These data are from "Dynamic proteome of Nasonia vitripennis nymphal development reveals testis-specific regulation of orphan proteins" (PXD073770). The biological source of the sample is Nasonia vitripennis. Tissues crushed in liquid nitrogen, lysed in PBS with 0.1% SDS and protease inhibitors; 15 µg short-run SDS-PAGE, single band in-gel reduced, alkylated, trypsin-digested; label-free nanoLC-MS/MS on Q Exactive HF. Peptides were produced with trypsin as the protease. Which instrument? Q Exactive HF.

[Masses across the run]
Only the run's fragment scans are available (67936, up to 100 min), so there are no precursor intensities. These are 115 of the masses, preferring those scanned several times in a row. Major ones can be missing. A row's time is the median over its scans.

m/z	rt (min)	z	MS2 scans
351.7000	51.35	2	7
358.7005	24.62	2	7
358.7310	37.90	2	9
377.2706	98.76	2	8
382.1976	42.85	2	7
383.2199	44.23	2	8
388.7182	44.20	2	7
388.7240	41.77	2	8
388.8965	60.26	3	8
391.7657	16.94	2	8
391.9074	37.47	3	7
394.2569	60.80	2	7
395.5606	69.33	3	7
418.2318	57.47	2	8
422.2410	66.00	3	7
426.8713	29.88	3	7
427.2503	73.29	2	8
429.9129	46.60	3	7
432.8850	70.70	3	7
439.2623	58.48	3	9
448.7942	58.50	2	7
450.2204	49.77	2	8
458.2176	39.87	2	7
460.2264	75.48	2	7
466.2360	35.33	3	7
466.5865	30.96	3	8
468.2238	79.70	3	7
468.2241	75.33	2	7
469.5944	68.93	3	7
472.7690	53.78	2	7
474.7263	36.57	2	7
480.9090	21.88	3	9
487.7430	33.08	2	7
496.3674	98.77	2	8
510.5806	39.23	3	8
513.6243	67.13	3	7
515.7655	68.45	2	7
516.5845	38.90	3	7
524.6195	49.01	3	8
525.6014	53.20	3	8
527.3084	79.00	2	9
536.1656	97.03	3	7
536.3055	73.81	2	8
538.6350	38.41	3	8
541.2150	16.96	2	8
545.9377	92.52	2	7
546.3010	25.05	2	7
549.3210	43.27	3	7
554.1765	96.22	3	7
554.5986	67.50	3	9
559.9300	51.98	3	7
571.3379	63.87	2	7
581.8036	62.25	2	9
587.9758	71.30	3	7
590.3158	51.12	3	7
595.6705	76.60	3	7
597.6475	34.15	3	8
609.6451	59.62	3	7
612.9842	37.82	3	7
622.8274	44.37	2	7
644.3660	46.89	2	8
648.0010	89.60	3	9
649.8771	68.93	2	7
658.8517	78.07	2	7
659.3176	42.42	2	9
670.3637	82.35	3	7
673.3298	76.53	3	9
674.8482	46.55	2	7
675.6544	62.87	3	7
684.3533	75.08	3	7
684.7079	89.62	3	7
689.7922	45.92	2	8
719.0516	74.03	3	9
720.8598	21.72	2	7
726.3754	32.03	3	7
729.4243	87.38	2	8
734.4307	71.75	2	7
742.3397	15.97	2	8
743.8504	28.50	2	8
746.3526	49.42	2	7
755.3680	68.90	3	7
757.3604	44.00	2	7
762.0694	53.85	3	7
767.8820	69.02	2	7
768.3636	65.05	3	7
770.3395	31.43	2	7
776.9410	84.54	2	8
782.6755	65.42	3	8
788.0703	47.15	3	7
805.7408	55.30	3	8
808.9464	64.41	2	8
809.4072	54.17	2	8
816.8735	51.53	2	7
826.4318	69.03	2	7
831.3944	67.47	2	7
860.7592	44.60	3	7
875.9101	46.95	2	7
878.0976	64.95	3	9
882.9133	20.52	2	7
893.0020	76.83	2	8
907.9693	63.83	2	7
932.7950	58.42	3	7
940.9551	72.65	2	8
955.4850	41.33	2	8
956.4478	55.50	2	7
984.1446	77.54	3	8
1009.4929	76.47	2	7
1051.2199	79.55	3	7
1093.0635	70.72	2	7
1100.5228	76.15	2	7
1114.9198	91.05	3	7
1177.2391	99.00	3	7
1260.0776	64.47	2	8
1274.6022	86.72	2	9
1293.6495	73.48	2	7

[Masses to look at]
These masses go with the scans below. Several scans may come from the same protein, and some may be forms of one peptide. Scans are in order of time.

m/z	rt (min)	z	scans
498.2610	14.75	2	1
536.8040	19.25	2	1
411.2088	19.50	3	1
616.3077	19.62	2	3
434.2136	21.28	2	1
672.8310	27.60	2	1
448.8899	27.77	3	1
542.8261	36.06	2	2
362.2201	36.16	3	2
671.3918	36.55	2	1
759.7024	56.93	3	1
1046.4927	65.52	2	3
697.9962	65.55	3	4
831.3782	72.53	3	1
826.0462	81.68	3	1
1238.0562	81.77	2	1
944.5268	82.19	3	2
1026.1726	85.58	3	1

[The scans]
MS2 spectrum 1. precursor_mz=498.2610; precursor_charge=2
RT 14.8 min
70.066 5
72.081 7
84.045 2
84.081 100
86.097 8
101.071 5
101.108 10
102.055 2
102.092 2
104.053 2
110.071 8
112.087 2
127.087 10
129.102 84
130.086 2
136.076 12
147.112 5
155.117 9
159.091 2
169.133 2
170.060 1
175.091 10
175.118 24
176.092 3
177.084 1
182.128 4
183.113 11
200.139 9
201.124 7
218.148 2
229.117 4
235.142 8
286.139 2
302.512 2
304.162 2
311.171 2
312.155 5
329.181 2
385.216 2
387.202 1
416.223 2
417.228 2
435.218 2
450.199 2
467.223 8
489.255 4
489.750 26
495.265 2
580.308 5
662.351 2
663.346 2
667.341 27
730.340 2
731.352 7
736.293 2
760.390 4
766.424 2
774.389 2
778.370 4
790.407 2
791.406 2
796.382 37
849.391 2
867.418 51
Shortlist: {"KAESIYER": "firm"}
Annotation:
* 84.05 = Imm-E-H2O
* 84.08 = Imm-K-NH3
* 86.10 = Imm-L/I
* 101.11 = a1
* 102.06 = Imm-E
* 112.09 = Imm-R-NH3
* 136.08 = Imm-Y
* 175.12 = y1
* 182.13 = b2-H2O
* 183.11 = b2-NH3
* 200.14 = b2
* 201.12 = int(SI)
* 304.16 = y2
* 311.17 = b3-H2O
* 312.16 = b3-NH3
* 329.18 = b3
* 450.20 = y3-NH3
* 467.22 = y3
* 489.26 = p-H2O++
* 489.75 = p-NH3++
* 580.31 = y4
* 667.34 = y5
* 778.37 = y6-H2O
* 796.38 = y6
* 867.42 = y7

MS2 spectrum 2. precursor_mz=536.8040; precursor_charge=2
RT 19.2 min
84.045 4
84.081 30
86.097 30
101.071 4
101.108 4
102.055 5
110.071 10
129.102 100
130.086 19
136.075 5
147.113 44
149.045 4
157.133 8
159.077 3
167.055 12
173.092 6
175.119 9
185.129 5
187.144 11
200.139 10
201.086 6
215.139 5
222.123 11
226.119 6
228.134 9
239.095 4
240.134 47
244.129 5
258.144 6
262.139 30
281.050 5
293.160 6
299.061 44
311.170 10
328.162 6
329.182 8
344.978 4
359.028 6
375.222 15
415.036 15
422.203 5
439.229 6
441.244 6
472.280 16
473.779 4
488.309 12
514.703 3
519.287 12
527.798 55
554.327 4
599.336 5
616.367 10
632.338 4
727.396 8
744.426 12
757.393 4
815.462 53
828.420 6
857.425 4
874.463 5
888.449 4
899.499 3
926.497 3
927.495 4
Shortlist: {"EKAQQLLDK": "firm"}
Annotation:
* 84.05 = Imm-E-H2O
* 84.08 = Imm-K-NH3
* 86.10 = Imm-L/I
* 101.07 = Imm-Q
* 101.11 = Imm-K
* 102.06 = a1
* 129.10 = y1-H2O
* 130.09 = y1-NH3
* 147.11 = y1
* 200.14 = int(KA)
* 240.13 = b2-H2O
* 244.13 = y2-H2O
* 258.14 = b2
* 262.14 = y2
* 311.17 = b3-H2O
* 328.16 = int(AQQ)
* 329.18 = b3
* 375.22 = y3
* 439.23 = b4-H2O
* 441.24 = int(AQQL)
* 472.28 = y8++
* 488.31 = y4
* 527.80 = p-H2O++
* 599.34 = y5-NH3
* 616.37 = y5
* 727.40 = y6-NH3
* 744.43 = y6
* 815.46 = y7
* 926.50 = b8

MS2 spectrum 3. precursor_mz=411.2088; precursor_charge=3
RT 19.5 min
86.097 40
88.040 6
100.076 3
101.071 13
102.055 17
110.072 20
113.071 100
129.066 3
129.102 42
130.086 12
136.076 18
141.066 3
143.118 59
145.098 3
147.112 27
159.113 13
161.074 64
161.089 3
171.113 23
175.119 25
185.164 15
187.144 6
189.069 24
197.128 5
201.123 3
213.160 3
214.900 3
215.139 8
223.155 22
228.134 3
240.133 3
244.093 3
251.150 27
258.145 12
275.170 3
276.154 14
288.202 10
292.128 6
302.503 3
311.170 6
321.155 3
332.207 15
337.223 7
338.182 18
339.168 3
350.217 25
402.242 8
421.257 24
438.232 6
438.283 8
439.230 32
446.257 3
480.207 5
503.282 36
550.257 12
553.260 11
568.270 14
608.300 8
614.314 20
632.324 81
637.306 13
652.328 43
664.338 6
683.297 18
Shortlist: {"HIVAQDETYR": "firm"}
Annotation:
* 86.10 = Imm-L/I
* 88.04 = Imm-D
* 101.07 = Imm-Q
* 102.06 = Imm-E
* 110.07 = Imm-H
* 136.08 = Imm-Y
* 175.12 = y1
* 223.16 = a2
* 251.15 = b2
* 321.16 = y2-NH3
* 332.21 = b3-H2O
* 338.18 = y2
* 350.22 = b3
* 421.26 = b4
* 439.23 = y3
* 550.26 = y4-H2O
* 568.27 = y4
* 664.34 = b6
* 683.30 = y5

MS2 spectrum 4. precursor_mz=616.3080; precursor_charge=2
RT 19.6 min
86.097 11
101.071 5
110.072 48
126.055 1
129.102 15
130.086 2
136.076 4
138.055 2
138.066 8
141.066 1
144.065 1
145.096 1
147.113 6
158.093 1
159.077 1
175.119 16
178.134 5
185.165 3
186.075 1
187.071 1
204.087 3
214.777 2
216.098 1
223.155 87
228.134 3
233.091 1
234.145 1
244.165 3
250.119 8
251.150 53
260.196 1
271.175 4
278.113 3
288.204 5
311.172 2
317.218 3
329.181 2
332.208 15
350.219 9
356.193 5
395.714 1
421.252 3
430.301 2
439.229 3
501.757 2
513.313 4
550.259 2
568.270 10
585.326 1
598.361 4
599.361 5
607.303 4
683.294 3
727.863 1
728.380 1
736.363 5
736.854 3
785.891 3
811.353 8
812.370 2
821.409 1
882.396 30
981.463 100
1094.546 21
The same neutral mass as scan 3, in a different charge state and at about the same time. Recurring here: that scan's b2, b3, b4, y1, y3, y4 and y5.
Shortlist: {"HIVAQDETYR": "firm"}
Annotation:
* 86.10 = Imm-L/I
* 101.07 = Imm-Q
* 110.07 = Imm-H
* 136.08 = Imm-Y
* 158.09 = y1-NH3
* 175.12 = y1
* 223.16 = a2
* 251.15 = b2
* 332.21 = b3-H2O
* 350.22 = b3
* 421.25 = b4
* 439.23 = y3
* 550.26 = y4-H2O
* 568.27 = y4
* 607.30 = p-H2O++
* 683.29 = y5
* 811.35 = y6
* 882.40 = y7
* 981.46 = y8
* 1094.55 = y9

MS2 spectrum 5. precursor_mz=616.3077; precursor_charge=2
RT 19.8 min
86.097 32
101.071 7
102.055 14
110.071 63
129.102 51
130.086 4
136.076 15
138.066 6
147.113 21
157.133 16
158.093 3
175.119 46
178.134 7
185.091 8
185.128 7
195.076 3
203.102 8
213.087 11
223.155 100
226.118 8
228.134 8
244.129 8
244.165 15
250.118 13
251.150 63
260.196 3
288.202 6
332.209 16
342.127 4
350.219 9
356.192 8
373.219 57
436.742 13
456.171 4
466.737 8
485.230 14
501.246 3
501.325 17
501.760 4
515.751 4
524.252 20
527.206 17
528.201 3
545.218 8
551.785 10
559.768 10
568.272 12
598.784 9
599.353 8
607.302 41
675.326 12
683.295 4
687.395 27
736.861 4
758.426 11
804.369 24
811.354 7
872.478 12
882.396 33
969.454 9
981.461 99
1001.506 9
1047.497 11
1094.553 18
Same precursor as scan 4 and at about the same time. Recurring here: scan 4's b3, y1, y4, y5, y6, y7, y8 and y9.
Shortlist: {"HIVAQDETYR": "firm"}
Annotation:
* 86.10 = Imm-L/I
* 101.07 = Imm-Q
* 102.06 = Imm-E
* 110.07 = Imm-H
* 136.08 = Imm-Y
* 158.09 = y1-NH3
* 175.12 = y1
* 223.16 = a2
* 251.15 = b2
* 332.21 = b3-H2O
* 350.22 = b3
* 568.27 = y4
* 607.30 = p-H2O++
* 683.30 = y5
* 811.35 = y6
* 882.40 = y7
* 981.46 = y8
* 1094.55 = y9

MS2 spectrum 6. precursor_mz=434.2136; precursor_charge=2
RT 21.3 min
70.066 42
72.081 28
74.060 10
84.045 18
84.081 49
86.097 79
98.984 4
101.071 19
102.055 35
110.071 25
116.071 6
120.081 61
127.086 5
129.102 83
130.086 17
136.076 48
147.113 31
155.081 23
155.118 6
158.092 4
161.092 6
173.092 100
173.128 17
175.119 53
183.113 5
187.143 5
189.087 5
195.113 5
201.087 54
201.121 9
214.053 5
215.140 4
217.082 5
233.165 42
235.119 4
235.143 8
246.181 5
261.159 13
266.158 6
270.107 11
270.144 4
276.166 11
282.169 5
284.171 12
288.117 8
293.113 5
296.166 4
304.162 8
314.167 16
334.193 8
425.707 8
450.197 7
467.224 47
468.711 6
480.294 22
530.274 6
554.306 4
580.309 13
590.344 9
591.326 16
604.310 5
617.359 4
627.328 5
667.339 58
Relative to scan 1, this peptide measures about 128.09 Da lighter. Recurring here: that scan's y1, y2, y3, y4 and y5. Shifted by that mass: scan 1's b3 to 201.09 (b2 here).
Shortlist: {"AESIYER": "firm"}
Annotation:
* 84.05 = Imm-E-H2O
* 86.10 = Imm-L/I
* 102.06 = Imm-E
* 136.08 = Imm-Y
* 158.09 = y1-NH3
* 173.09 = a2
* 175.12 = y1
* 189.09 = int(ES-CO)
* 201.09 = b2
* 217.08 = int(ES)
* 270.11 = b3-H2O
* 288.12 = b3
* 293.11 = int(YE)
* 304.16 = y2
* 450.20 = y3-NH3
* 467.22 = y3
* 580.31 = y4
* 667.34 = y5

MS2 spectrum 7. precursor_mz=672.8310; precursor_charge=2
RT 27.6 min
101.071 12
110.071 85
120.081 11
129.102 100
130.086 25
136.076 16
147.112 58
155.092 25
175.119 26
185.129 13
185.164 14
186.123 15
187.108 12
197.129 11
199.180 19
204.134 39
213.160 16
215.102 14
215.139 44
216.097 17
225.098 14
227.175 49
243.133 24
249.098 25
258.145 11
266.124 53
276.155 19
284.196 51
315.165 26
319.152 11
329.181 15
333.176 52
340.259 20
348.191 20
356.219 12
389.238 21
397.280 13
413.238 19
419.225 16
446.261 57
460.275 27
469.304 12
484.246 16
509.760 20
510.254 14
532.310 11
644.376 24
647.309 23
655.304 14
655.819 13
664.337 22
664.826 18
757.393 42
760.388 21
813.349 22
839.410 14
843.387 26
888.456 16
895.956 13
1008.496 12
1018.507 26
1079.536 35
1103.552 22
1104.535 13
Shortlist: {"HQAFEAEIASNK": "firm"}
Annotation:
* 101.07 = Imm-Q
* 110.07 = Imm-H
* 120.08 = Imm-F
* 129.10 = y1-H2O
* 130.09 = y1-NH3
* 147.11 = y1
* 249.10 = b2-NH3
* 266.12 = b2
* 319.15 = b3-H2O
* 348.19 = y3
* 419.23 = y4
* 532.31 = y5
* 813.35 = b7
* 1008.50 = y9
* 1079.54 = y10

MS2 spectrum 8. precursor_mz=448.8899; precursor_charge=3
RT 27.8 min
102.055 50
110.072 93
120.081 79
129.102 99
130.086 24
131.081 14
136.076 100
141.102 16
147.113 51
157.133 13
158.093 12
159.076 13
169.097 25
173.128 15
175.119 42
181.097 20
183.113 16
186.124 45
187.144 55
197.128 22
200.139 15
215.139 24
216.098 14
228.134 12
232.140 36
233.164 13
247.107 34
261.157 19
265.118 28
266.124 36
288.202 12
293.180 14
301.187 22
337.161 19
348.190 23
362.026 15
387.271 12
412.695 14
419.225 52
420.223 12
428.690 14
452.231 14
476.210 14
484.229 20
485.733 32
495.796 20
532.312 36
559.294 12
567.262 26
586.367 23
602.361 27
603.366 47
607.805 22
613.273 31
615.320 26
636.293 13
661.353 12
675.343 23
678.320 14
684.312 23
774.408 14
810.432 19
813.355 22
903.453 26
Same neutral mass as scan 7, in a different charge state and at about the same time. The peaks in common include that scan's b2, b7, y1, y3, y4 and y5.
Shortlist: {"HQAFEAEIASNK": "firm"}
Annotation:
* 102.06 = Imm-E
* 110.07 = Imm-H
* 120.08 = Imm-F
* 129.10 = y1-H2O
* 130.09 = y1-NH3
* 131.08 = y2++
* 147.11 = y1
* 261.16 = y2
* 266.12 = b2
* 337.16 = b3
* 348.19 = y3
* 419.23 = y4
* 484.23 = b4
* 532.31 = y5
* 613.27 = b5
* 661.35 = y6
* 684.31 = b6
* 813.36 = b7

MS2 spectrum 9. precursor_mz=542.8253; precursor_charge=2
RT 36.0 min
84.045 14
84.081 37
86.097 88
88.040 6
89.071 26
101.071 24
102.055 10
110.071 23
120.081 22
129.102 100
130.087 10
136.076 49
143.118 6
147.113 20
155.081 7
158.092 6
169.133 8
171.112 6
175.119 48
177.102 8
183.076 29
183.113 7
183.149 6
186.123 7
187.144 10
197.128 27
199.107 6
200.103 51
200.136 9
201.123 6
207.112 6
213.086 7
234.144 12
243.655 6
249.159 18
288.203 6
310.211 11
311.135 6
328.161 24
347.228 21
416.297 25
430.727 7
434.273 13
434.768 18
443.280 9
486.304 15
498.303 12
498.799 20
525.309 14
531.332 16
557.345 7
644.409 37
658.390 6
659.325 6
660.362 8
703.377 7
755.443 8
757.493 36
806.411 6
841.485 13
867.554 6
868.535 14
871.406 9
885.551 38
Shortlist: {"AQQLLDKLR": "firm"}
Annotation:
* 84.05 = Imm-Q-NH3
* 84.08 = Imm-K-NH3
* 86.10 = Imm-L/I
* 88.04 = Imm-D
* 101.07 = Imm-Q
* 158.09 = y1-NH3
* 175.12 = y1
* 183.08 = b2-NH3
* 200.10 = b2
* 288.20 = y2
* 311.14 = b3-NH3
* 328.16 = b3
* 416.30 = y3
* 434.27 = y7-H2O++
* 434.77 = y7-NH3++
* 443.28 = y7++
* 498.30 = y8-H2O++
* 498.80 = y8-NH3++
* 644.41 = y5
* 757.49 = y6
* 885.55 = y7

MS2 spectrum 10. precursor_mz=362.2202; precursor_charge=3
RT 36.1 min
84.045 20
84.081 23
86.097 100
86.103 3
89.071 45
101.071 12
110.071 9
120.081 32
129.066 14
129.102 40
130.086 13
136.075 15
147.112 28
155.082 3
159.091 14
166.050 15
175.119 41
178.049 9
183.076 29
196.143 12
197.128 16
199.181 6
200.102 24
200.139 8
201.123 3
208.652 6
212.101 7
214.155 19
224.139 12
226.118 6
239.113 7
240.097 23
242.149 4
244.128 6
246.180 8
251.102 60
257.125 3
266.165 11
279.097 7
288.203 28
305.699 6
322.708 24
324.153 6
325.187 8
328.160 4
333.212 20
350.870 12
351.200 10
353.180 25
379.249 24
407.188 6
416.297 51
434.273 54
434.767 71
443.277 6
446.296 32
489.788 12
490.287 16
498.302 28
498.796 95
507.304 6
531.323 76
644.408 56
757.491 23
Same neutral mass as scan 9, at another charge and at about the same time. The peaks in common include that scan's b2, b3, y1, y2, y3, y5, y6 and y7++.
Shortlist: {"AQQLLDKLR": "firm"}
Annotation:
* 84.05 = Imm-Q-NH3
* 84.08 = Imm-K-NH3
* 86.10 = Imm-L/I
* 101.07 = Imm-Q
* 175.12 = y1
* 183.08 = b2-NH3
* 200.10 = b2
* 200.14 = y3-NH3++
* 208.65 = y3++
* 214.16 = int(QL-CO)
* 242.15 = int(QL)
* 244.13 = int(DK)
* 257.13 = int(QQ)
* 266.17 = y4++
* 288.20 = y2
* 322.71 = y5++
* 328.16 = b3
* 379.25 = y6++
* 416.30 = y3
* 434.27 = y7-H2O++
* 434.77 = y7-NH3++
* 443.28 = y7++
* 498.30 = y8-H2O++
* 498.80 = y8-NH3++
* 507.30 = y8++
* 531.32 = y4
* 644.41 = y5
* 757.49 = y6

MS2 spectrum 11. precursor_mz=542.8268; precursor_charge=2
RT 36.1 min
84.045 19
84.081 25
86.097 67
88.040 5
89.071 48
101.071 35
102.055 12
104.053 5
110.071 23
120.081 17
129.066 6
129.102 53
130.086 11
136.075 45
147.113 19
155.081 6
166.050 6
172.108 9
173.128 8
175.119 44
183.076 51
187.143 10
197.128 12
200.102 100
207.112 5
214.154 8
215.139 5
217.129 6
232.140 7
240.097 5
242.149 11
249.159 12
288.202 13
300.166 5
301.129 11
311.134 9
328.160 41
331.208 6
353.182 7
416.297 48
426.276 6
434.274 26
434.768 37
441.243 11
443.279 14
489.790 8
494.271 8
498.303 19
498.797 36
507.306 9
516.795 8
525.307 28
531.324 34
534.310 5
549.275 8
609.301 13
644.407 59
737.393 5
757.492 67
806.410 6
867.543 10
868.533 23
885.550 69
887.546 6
The same neutral mass as scan 10, in a different charge state and at about the same time. The peaks in common include that scan's y1, y2, y3, y4, y5, y6, y7++ and y8++.
Shortlist: {"AQQLLDKLR": "firm"}
Annotation:
* 84.05 = Imm-Q-NH3
* 84.08 = Imm-K-NH3
* 86.10 = Imm-L/I
* 88.04 = Imm-D
* 101.07 = Imm-Q
* 172.11 = a2
* 175.12 = y1
* 183.08 = b2-NH3
* 200.10 = b2
* 214.15 = int(QL-CO)
* 242.15 = int(QL)
* 288.20 = y2
* 300.17 = a3
* 311.13 = b3-NH3
* 328.16 = b3
* 416.30 = y3
* 434.27 = y7-H2O++
* 434.77 = y7-NH3++
* 441.24 = b4
* 443.28 = y7++
* 498.30 = y8-H2O++
* 498.80 = y8-NH3++
* 507.31 = y8++
* 531.32 = y4
* 534.31 = p-NH3++
* 644.41 = y5
* 757.49 = y6
* 867.54 = y7-H2O
* 885.55 = y7

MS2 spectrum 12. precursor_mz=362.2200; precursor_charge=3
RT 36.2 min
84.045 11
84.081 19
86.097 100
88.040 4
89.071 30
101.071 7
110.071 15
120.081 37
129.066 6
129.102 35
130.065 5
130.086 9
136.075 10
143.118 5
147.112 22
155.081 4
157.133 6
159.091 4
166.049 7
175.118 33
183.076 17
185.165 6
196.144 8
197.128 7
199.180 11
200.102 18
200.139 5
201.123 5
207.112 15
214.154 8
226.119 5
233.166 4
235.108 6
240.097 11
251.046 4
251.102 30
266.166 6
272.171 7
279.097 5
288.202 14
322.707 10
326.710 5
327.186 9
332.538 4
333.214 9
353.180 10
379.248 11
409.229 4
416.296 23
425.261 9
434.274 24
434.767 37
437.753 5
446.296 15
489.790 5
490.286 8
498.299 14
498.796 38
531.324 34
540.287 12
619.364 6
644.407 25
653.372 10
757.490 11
The same precursor as scan 10 and at about the same time. Recurring here: that scan's y2, y3, y4, y4++, y5, y5++, y6 and y6++.
Shortlist: {"AQQLLDKLR": "firm"}
Annotation:
* 84.05 = Imm-Q-NH3
* 84.08 = Imm-K-NH3
* 86.10 = Imm-L/I
* 88.04 = Imm-D
* 101.07 = Imm-Q
* 175.12 = y1
* 183.08 = b2-NH3
* 200.10 = b2
* 200.14 = y3-NH3++
* 266.17 = y4++
* 288.20 = y2
* 322.71 = y5++
* 379.25 = y6++
* 416.30 = y3
* 434.27 = y7-H2O++
* 434.77 = y7-NH3++
* 498.30 = y8-H2O++
* 498.80 = y8-NH3++
* 531.32 = y4
* 644.41 = y5
* 757.49 = y6

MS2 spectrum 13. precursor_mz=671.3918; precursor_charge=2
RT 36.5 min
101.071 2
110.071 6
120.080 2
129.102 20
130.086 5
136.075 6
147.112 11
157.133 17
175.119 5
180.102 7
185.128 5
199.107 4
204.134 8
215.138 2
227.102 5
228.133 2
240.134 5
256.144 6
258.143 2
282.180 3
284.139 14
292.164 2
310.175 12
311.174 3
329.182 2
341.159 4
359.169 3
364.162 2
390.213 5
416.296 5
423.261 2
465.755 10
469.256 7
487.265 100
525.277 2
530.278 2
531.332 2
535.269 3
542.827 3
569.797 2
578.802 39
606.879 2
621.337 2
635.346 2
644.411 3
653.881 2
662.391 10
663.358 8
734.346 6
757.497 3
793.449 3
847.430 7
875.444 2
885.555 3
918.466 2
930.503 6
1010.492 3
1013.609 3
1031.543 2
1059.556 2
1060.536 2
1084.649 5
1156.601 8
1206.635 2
Relative to scan 11, the neutral mass is about 257.13 Da heavier. Shared peaks include that scan's y1, y3, y4, y5, y6 and y7.
Shortlist: {"EKAQQLLDKLR": "good"}
Annotation:
* 101.07 = Imm-Q
* 175.12 = y1
* 240.13 = b2-H2O
* 258.14 = b2
* 311.17 = b3-H2O
* 329.18 = b3
* 416.30 = y3
* 531.33 = y4
* 542.83 = y9++
* 606.88 = y10++
* 644.41 = y5
* 662.39 = p-H2O++
* 757.50 = y6
* 793.45 = b7-H2O
* 885.56 = y7
* 1013.61 = y8
* 1084.65 = y9

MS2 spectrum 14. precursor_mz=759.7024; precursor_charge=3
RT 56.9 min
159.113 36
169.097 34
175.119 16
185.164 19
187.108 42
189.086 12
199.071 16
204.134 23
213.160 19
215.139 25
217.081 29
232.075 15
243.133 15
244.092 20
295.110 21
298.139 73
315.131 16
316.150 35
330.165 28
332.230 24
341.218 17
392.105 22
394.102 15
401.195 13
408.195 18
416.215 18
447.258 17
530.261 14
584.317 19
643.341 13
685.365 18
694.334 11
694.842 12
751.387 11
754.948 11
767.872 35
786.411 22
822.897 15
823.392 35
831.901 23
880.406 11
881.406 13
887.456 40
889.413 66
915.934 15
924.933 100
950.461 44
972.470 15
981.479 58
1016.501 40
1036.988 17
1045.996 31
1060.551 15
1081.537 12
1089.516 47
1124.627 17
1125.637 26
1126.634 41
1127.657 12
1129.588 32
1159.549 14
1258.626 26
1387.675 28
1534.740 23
Shortlist: {"VSELADQFEELETTTHDKGK": "firm"}
Annotation:
* 159.11 = a2
* 169.10 = b2-H2O
* 187.11 = b2
* 189.09 = int(SE-CO)
* 199.07 = int(SE-H2O)
* 204.13 = y2
* 215.14 = int(EL-CO)
* 217.08 = int(SE)
* 243.13 = int(EL)
* 244.09 = int(DQ)
* 298.14 = b3-H2O
* 315.13 = int(ADQ)
* 316.15 = b3
* 330.17 = int(SEL)
* 332.23 = y3
* 447.26 = y4
* 584.32 = y5
* 685.37 = y6
* 694.33 = y12++
* 767.87 = y13++
* 786.41 = y7
* 822.90 = y14-H2O++
* 823.39 = y14-NH3++
* 831.90 = y14++
* 880.41 = y15-H2O++
* 887.46 = y8
* 889.41 = y15++
* 915.93 = b16++
* 924.93 = y16++
* 972.47 = y17-H2O++
* 981.48 = y17++
* 1016.50 = y9
* 1036.99 = y18-H2O++
* 1046.00 = y18++
* 1089.52 = y19++
* 1129.59 = y10
* 1258.63 = y11
* 1387.68 = y12
* 1534.74 = y13

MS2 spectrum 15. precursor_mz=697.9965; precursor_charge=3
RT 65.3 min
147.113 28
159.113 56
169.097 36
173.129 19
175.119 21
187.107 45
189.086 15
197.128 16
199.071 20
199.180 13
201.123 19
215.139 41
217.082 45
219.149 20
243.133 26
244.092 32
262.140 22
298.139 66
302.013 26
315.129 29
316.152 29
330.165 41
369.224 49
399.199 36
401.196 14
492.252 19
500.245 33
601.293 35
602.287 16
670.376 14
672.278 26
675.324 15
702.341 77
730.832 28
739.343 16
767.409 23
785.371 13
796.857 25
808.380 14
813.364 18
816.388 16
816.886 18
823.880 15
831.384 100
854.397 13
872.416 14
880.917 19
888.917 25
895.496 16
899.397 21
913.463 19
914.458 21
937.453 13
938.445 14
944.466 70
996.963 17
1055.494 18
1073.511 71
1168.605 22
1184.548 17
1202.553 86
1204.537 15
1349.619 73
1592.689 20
Against scan 14, the neutral mass is about 185.12 Da lighter. Shared peaks include that scan's b2 and b3. Moved by the same mass: scan 14's y3 to 147.11 (y1 here), y4 to 262.14 (y2 here), y5 to 399.20 (y3 here), y6 to 500.25 (y4 here), y7 to 601.29 (y5 here).
Shortlist: {"VSELADQFEELETTTHDK": "firm"}
Annotation:
* 147.11 = y1
* 159.11 = a2
* 169.10 = b2-H2O
* 187.11 = b2
* 189.09 = int(SE-CO)
* 199.07 = int(SE-H2O)
* 215.14 = int(EL-CO)
* 217.08 = int(SE)
* 243.13 = int(EL)
* 244.09 = int(DQ)
* 262.14 = y2
* 298.14 = b3-H2O
* 315.13 = int(ADQ)
* 316.15 = b3
* 330.17 = int(SEL)
* 399.20 = y3
* 500.25 = y4
* 601.29 = y5
* 702.34 = y6
* 730.83 = y12-NH3++
* 739.34 = y12++
* 796.86 = y13++
* 831.38 = y7
* 872.42 = b8-H2O
* 888.92 = y15++
* 944.47 = y8
* 996.96 = y17++
* 1055.49 = y9-H2O
* 1073.51 = y9
* 1184.55 = y10-H2O
* 1202.55 = y10
* 1349.62 = y11

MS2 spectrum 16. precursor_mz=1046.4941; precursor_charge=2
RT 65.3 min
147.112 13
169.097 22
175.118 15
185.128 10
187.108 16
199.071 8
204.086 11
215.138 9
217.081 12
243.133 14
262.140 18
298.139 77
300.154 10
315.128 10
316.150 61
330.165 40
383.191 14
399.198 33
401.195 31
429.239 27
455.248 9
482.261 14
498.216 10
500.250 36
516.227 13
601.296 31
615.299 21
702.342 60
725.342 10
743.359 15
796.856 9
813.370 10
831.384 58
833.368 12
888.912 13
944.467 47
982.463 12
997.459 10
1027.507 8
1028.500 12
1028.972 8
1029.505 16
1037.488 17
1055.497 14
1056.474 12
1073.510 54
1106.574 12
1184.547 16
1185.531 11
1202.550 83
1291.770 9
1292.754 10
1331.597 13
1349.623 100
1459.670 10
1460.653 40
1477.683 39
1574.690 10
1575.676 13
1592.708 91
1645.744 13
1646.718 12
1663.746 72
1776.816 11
Same neutral mass as scan 15, in a different charge state and at about the same time. Shared peaks include that scan's y6, y7, y8, y9, y10, y11, y13++ and y15++.
Shortlist: {"VSELADQFEELETTTHDK": "firm"}
Annotation:
* 147.11 = y1
* 169.10 = b2-H2O
* 185.13 = int(LA)
* 187.11 = b2
* 199.07 = int(SE-H2O)
* 215.14 = int(EL-CO)
* 217.08 = int(SE)
* 243.13 = int(EL)
* 262.14 = y2
* 298.14 = b3-H2O
* 300.15 = int(LAD)
* 315.13 = int(ADQ)
* 316.15 = b3
* 330.17 = int(SEL)
* 399.20 = y3
* 429.24 = b4
* 482.26 = b5-H2O
* 500.25 = y4
* 601.30 = y5
* 615.30 = b6
* 702.34 = y6
* 725.34 = b7-H2O
* 743.36 = b7
* 796.86 = y13++
* 813.37 = y7-H2O
* 831.38 = y7
* 888.91 = y15++
* 944.47 = y8
* 1037.49 = p-H2O++
* 1055.50 = y9-H2O
* 1056.47 = y9-NH3
* 1073.51 = y9
* 1184.55 = y10-H2O
* 1185.53 = y10-NH3
* 1202.55 = y10
* 1331.60 = y11-H2O
* 1349.62 = y11
* 1459.67 = y12-H2O
* 1460.65 = y12-NH3
* 1477.68 = y12
* 1574.69 = y13-H2O
* 1645.74 = y14-H2O
* 1646.72 = y14-NH3
* 1663.75 = y14
* 1776.82 = y15

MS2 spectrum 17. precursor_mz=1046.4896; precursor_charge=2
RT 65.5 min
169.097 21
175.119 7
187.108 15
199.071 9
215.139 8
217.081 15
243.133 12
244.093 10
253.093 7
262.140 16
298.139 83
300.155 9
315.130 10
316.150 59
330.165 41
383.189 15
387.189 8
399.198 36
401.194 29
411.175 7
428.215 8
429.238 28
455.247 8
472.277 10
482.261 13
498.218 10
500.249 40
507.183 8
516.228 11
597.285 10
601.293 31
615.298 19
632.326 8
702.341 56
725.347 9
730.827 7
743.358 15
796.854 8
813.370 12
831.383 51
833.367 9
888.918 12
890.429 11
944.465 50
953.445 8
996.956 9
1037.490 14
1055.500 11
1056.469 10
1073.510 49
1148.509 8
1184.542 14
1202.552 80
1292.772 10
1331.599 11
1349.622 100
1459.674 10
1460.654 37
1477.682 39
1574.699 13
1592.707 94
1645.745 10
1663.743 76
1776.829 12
Same neutral mass as scan 15, at another charge and at about the same time. Recurring here: scan 15's y7, y8, y9, y10, y11, y13++, y15++ and y17++.
Shortlist: {"VSELADQFEELETTTHDK": "firm"}
Annotation:
* 169.10 = b2-H2O
* 187.11 = b2
* 199.07 = int(SE-H2O)
* 215.14 = int(EL-CO)
* 217.08 = int(SE)
* 243.13 = int(EL)
* 244.09 = int(DQ)
* 253.09 = int(HD)
* 262.14 = y2
* 298.14 = b3-H2O
* 300.16 = int(LAD)
* 315.13 = int(ADQ)
* 316.15 = b3
* 330.17 = int(SEL)
* 399.20 = y3
* 428.22 = int(LADQ)
* 429.24 = b4
* 482.26 = b5-H2O
* 500.25 = y4
* 597.29 = b6-H2O
* 601.29 = y5
* 615.30 = b6
* 702.34 = y6
* 725.35 = b7-H2O
* 730.83 = y12-NH3++
* 743.36 = b7
* 796.85 = y13++
* 813.37 = y7-H2O
* 831.38 = y7
* 888.92 = y15++
* 890.43 = b8
* 944.47 = y8
* 953.45 = y16++
* 996.96 = y17++
* 1037.49 = p-H2O++
* 1055.50 = y9-H2O
* 1073.51 = y9
* 1148.51 = b10
* 1184.54 = y10-H2O
* 1202.55 = y10
* 1331.60 = y11-H2O
* 1349.62 = y11
* 1459.67 = y12-H2O
* 1460.65 = y12-NH3
* 1477.68 = y12
* 1645.75 = y14-H2O
* 1663.74 = y14
* 1776.83 = y15

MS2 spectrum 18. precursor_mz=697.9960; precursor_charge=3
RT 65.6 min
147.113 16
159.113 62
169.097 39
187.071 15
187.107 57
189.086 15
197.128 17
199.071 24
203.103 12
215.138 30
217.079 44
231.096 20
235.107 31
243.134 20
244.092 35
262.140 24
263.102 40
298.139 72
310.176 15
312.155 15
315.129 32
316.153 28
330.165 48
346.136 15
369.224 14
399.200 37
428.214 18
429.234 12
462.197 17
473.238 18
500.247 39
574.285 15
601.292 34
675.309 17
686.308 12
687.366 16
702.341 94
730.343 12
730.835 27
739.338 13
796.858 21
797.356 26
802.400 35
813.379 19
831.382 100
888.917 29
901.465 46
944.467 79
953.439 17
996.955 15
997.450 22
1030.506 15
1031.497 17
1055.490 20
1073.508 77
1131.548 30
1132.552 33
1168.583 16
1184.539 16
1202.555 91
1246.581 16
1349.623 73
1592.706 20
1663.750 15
The same precursor as scan 15 and at about the same time. Shared peaks include scan 15's y8, y9, y10, y11, y12++, y13++, y15++ and y17++.
Shortlist: {"VSELADQFEELETTTHDK": "firm"}
Annotation:
* 147.11 = y1
* 159.11 = a2
* 169.10 = b2-H2O
* 187.07 = int(AD)
* 187.11 = b2
* 203.10 = int(TT)
* 215.14 = int(EL-CO)
* 231.10 = int(ET)
* 243.13 = int(EL)
* 244.09 = int(DQ)
* 262.14 = y2
* 298.14 = b3-H2O
* 312.16 = int(SEL-H2O)
* 315.13 = int(ADQ)
* 316.15 = b3
* 330.17 = int(SEL)
* 399.20 = y3
* 428.21 = int(LADQ)
* 429.23 = b4
* 462.20 = int(ADQF)
* 500.25 = y4
* 601.29 = y5
* 675.31 = y11++
* 702.34 = y6
* 730.34 = y12-H2O++
* 730.84 = y12-NH3++
* 739.34 = y12++
* 796.86 = y13++
* 797.36 = y13++ isotope
* 813.38 = y7-H2O
* 831.38 = y7
* 888.92 = y15++
* 944.47 = y8
* 953.44 = y16++
* 996.96 = y17++
* 997.45 = y17++ isotope
* 1055.49 = y9-H2O
* 1073.51 = y9
* 1184.54 = y10-H2O
* 1202.56 = y10
* 1349.62 = y11
* 1663.75 = y14

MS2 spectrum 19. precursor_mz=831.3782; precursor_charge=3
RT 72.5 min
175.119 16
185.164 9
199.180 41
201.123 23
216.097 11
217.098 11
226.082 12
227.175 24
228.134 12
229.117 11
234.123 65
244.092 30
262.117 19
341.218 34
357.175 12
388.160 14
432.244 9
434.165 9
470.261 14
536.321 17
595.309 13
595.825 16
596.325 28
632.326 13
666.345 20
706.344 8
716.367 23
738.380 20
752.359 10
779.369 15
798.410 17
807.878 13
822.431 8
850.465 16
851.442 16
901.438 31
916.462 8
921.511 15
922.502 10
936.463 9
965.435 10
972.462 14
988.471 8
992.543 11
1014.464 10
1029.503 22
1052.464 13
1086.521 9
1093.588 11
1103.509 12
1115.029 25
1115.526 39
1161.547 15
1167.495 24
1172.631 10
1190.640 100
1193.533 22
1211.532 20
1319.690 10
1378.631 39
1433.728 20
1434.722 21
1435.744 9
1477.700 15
Shortlist: {"EVLIHQTC[+57.0215]DDIDSWM[+15.9949]NELEK as its M+1 isotope": "good"}
Annotation:
* 201.12 = a2
* 229.12 = b2
* 632.33 = y5
* 779.37 = y6
* 901.44 = y7-CH4SO
* 965.44 = y7
* 988.47 = y8-CH4SO
* 1052.46 = y8
* 1167.50 = y9
* 1193.53 = b10-H2O
* 1211.53 = b10

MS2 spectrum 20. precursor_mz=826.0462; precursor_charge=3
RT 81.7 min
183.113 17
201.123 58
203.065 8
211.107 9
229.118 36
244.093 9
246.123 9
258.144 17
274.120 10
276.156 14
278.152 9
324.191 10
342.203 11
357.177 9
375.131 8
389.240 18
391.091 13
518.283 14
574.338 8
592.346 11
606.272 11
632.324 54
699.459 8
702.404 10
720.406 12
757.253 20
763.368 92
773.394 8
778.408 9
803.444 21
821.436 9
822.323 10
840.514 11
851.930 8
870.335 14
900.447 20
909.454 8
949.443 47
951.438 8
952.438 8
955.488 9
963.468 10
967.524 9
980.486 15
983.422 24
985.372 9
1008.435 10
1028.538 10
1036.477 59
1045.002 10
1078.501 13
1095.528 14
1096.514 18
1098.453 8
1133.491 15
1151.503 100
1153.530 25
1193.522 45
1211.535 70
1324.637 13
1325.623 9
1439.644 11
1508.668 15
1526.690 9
Shortlist: {"EVLIHQTC[+57.0215]DDIDSWMNELEK as its M+1 isotope": "firm"}
Annotation:
* 201.12 = a2
* 203.07 = int(DS)
* 211.11 = b2-H2O
* 229.12 = b2
* 244.09 = int(NE)
* 246.12 = int(SW-CO)
* 258.14 = y2-H2O
* 274.12 = int(SW)
* 276.16 = y2
* 324.19 = b3-H2O
* 342.20 = b3
* 357.18 = int(NEL)
* 375.13 = int(MNE)
* 389.24 = y3
* 391.09 = int(C[+57.0215]DD)
* 518.28 = y4
* 574.34 = b5-H2O
* 592.35 = b5
* 606.27 = b10++
* 632.32 = y5
* 720.41 = b6
* 763.37 = y6
* 803.44 = b7-H2O
* 949.44 = y7
* 963.47 = b8-H2O
* 1036.48 = y8
* 1078.50 = b9-H2O
* 1096.51 = b9
* 1133.49 = y9-H2O
* 1151.50 = y9
* 1193.52 = b10-H2O
* 1211.54 = b10
* 1324.64 = b11
* 1439.64 = b12
* 1508.67 = b13-H2O
* 1526.69 = b13

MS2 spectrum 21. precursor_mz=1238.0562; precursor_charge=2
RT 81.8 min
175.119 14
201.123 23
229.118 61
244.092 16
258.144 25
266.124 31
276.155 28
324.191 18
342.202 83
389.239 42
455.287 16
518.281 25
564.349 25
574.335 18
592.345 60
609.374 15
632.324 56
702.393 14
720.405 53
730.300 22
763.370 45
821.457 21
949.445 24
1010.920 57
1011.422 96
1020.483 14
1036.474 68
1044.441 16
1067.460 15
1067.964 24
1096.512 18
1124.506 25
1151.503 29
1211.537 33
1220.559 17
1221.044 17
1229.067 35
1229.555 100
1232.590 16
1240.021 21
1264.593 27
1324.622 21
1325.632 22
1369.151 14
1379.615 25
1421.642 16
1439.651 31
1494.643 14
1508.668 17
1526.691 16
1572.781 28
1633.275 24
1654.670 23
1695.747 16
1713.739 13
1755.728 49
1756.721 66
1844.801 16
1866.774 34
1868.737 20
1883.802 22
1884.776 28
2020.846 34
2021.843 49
Shortlist: {"EVLIHQTC[+57.0215]DDIDSWMNELEK": "firm"}
Annotation:
* 201.12 = a2
* 229.12 = b2
* 244.09 = int(NE)
* 258.14 = y2-H2O
* 266.12 = int(HQ)
* 276.16 = y2
* 324.19 = b3-H2O
* 342.20 = b3
* 389.24 = y3
* 455.29 = b4
* 518.28 = y4
* 564.35 = a5
* 574.34 = b5-H2O
* 592.35 = b5
* 632.32 = y5
* 702.39 = b6-H2O
* 720.41 = b6
* 763.37 = y6
* 821.46 = b7
* 949.45 = y7
* 1010.92 = y16++
* 1011.42 = y16++ isotope
* 1036.47 = y8
* 1067.46 = y17++
* 1067.96 = y17++ isotope
* 1096.51 = b9
* 1151.50 = y9
* 1211.54 = b10
* 1229.07 = p-H2O++
* 1229.56 = p-NH3++
* 1264.59 = y10
* 1324.62 = b11
* 1325.63 = b11 isotope
* 1379.62 = y11
* 1421.64 = b12-H2O
* 1439.65 = b12
* 1494.64 = y12
* 1508.67 = b13-H2O
* 1526.69 = b13
* 1654.67 = y13
* 1695.75 = b14-NH3
* 1755.73 = y14
* 1756.72 = y14 isotope
* 1866.77 = y15-NH3
* 1883.80 = y15
* 2020.85 = y16
* 2021.84 = y16 isotope

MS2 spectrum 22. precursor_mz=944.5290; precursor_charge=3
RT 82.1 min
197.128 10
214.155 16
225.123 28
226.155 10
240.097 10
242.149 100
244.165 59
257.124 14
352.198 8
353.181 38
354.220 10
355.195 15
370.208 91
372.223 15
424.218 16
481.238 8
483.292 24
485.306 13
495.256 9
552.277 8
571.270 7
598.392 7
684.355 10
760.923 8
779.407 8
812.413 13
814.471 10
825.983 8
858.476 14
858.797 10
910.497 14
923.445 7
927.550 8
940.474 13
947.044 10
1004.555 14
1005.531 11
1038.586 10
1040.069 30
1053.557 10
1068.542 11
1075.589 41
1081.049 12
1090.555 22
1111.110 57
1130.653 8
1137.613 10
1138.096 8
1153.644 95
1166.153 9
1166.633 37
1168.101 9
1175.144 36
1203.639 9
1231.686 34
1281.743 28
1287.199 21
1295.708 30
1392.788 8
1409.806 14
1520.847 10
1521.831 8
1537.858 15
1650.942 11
Shortlist: {"LQQLQAAADELLQQKPELSEIIQPK": "good"}
Annotation:
* 214.16 = a2
* 225.12 = b2-NH3
* 226.16 = y2-H2O
* 242.15 = b2
* 244.17 = y2
* 257.12 = int(QQ)
* 352.20 = b3-H2O
* 353.18 = b3-NH3
* 355.20 = y3-NH3
* 370.21 = b3
* 372.22 = y3
* 483.29 = b4
* 485.31 = y4
* 598.39 = y5
* 760.92 = y13-NH3++
* 814.47 = y7
* 825.98 = y14++
* 927.55 = y8
* 947.04 = y16++
* 1004.56 = y17++
* 1038.59 = y9-H2O
* 1040.07 = y18++
* 1068.54 = b10
* 1075.59 = y19++
* 1111.11 = y20++
* 1153.64 = y10
* 1166.63 = y21-NH3++
* 1175.14 = y21++
* 1231.69 = y22++
* 1281.74 = y11
* 1287.20 = y23-NH3++
* 1295.71 = y23++
* 1392.79 = y12-NH3
* 1409.81 = y12
* 1520.85 = y13-NH3
* 1537.86 = y13
* 1650.94 = y14

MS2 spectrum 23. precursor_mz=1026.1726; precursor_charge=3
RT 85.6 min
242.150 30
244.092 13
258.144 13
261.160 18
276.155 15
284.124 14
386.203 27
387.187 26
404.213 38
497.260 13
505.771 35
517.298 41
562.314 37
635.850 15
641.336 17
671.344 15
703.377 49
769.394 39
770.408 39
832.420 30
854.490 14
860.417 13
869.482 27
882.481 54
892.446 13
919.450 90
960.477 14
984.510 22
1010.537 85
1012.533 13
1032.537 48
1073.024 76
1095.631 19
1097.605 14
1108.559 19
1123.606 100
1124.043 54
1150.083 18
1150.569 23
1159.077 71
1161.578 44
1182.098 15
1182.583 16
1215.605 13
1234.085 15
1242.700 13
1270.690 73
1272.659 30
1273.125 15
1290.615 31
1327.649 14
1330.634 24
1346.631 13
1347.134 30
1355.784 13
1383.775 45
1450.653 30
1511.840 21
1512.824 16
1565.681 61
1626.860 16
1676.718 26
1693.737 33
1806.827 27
Shortlist: {"LRDQQQLQLFLQDC[+57.0215]EELSEWIQEK": "firm"}
Annotation:
* 242.15 = int(QL)
* 244.09 = int(DQ)
* 258.14 = y2-H2O
* 261.16 = int(LF)
* 276.16 = y2
* 386.20 = y3-H2O
* 387.19 = y3-NH3
* 404.21 = y3
* 497.26 = b8-NH3++
* 505.77 = b8++
* 517.30 = y4
* 562.31 = b9++
* 635.85 = b10++
* 641.34 = b5
* 703.38 = y5
* 769.39 = b6
* 832.42 = y6
* 854.49 = a7
* 882.48 = b7
* 919.45 = y7
* 1010.54 = b8
* 1032.54 = y8
* 1161.58 = y9
* 1242.70 = a10
* 1270.69 = b10
* 1290.62 = y10
* 1355.78 = a11
* 1383.78 = b11
* 1450.65 = y11
* 1511.84 = b12
* 1565.68 = y12
* 1626.86 = b13
* 1676.72 = y13-NH3
* 1693.74 = y13
* 1806.83 = y14

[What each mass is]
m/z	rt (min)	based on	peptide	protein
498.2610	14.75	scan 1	KAESIYER	Spectrin beta chain (A0A7M7QK87)
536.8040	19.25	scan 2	EKAQQLLDK	Spectrin beta chain (A0A7M7QK87)
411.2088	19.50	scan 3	HIVAQDETYR	Spectrin beta chain (A0A7M7QK87)
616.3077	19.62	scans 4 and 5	HIVAQDETYR	Spectrin beta chain (A0A7M7QK87)
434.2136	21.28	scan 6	AESIYER	Spectrin beta chain (A0A7M7QK87)
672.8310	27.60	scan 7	HQAFEAEIASNK	Spectrin beta chain (A0A7M7QK87)
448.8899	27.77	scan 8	HQAFEAEIASNK	Spectrin beta chain (A0A7M7QK87)
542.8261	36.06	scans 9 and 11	AQQLLDKLR	Spectrin beta chain (A0A7M7QK87)
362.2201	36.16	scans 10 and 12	AQQLLDKLR	Spectrin beta chain (A0A7M7QK87)
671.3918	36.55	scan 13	EKAQQLLDKLR	Spectrin beta chain (A0A7M7QK87)
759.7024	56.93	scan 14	VSELADQFEELETTTHDKGK	Spectrin beta chain (A0A7M7QK87)
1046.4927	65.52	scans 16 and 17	VSELADQFEELETTTHDK	Spectrin beta chain (A0A7M7QK87)
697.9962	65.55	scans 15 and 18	VSELADQFEELETTTHDK	Spectrin beta chain (A0A7M7QK87)
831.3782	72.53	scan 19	EVLIHQTC[+57.0215]DDIDSWM[+15.9949]NELEK as its M+1 isotope	Spectrin beta chain (A0A7M7QK87)
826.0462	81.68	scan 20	EVLIHQTC[+57.0215]DDIDSWMNELEK as its M+1 isotope	Spectrin beta chain (A0A7M7QK87)
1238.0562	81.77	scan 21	EVLIHQTC[+57.0215]DDIDSWMNELEK	Spectrin beta chain (A0A7M7QK87)
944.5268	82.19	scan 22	LQQLQAAADELLQQKPELSEIIQPK	Spectrin beta chain (A0A7M7QK87)
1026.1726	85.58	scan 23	LRDQQQLQLFLQDC[+57.0215]EELSEWIQEK	Spectrin beta chain (A0A7M7QK87)

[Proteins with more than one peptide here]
- Scans 1, 2, 3, 4, 5, 6, 7, 8, 9, 10, 11, 12, 13, 14, 15, 16, 17, 18, 19, 20, 21, 22 and 23: 12 peptides of Spectrin beta chain (A0A7M7QK87). These scans cover residues 1247-1254, 1260-1302, 1314-1325, 1328-1372 and 1380-1399 of its 2313 residues.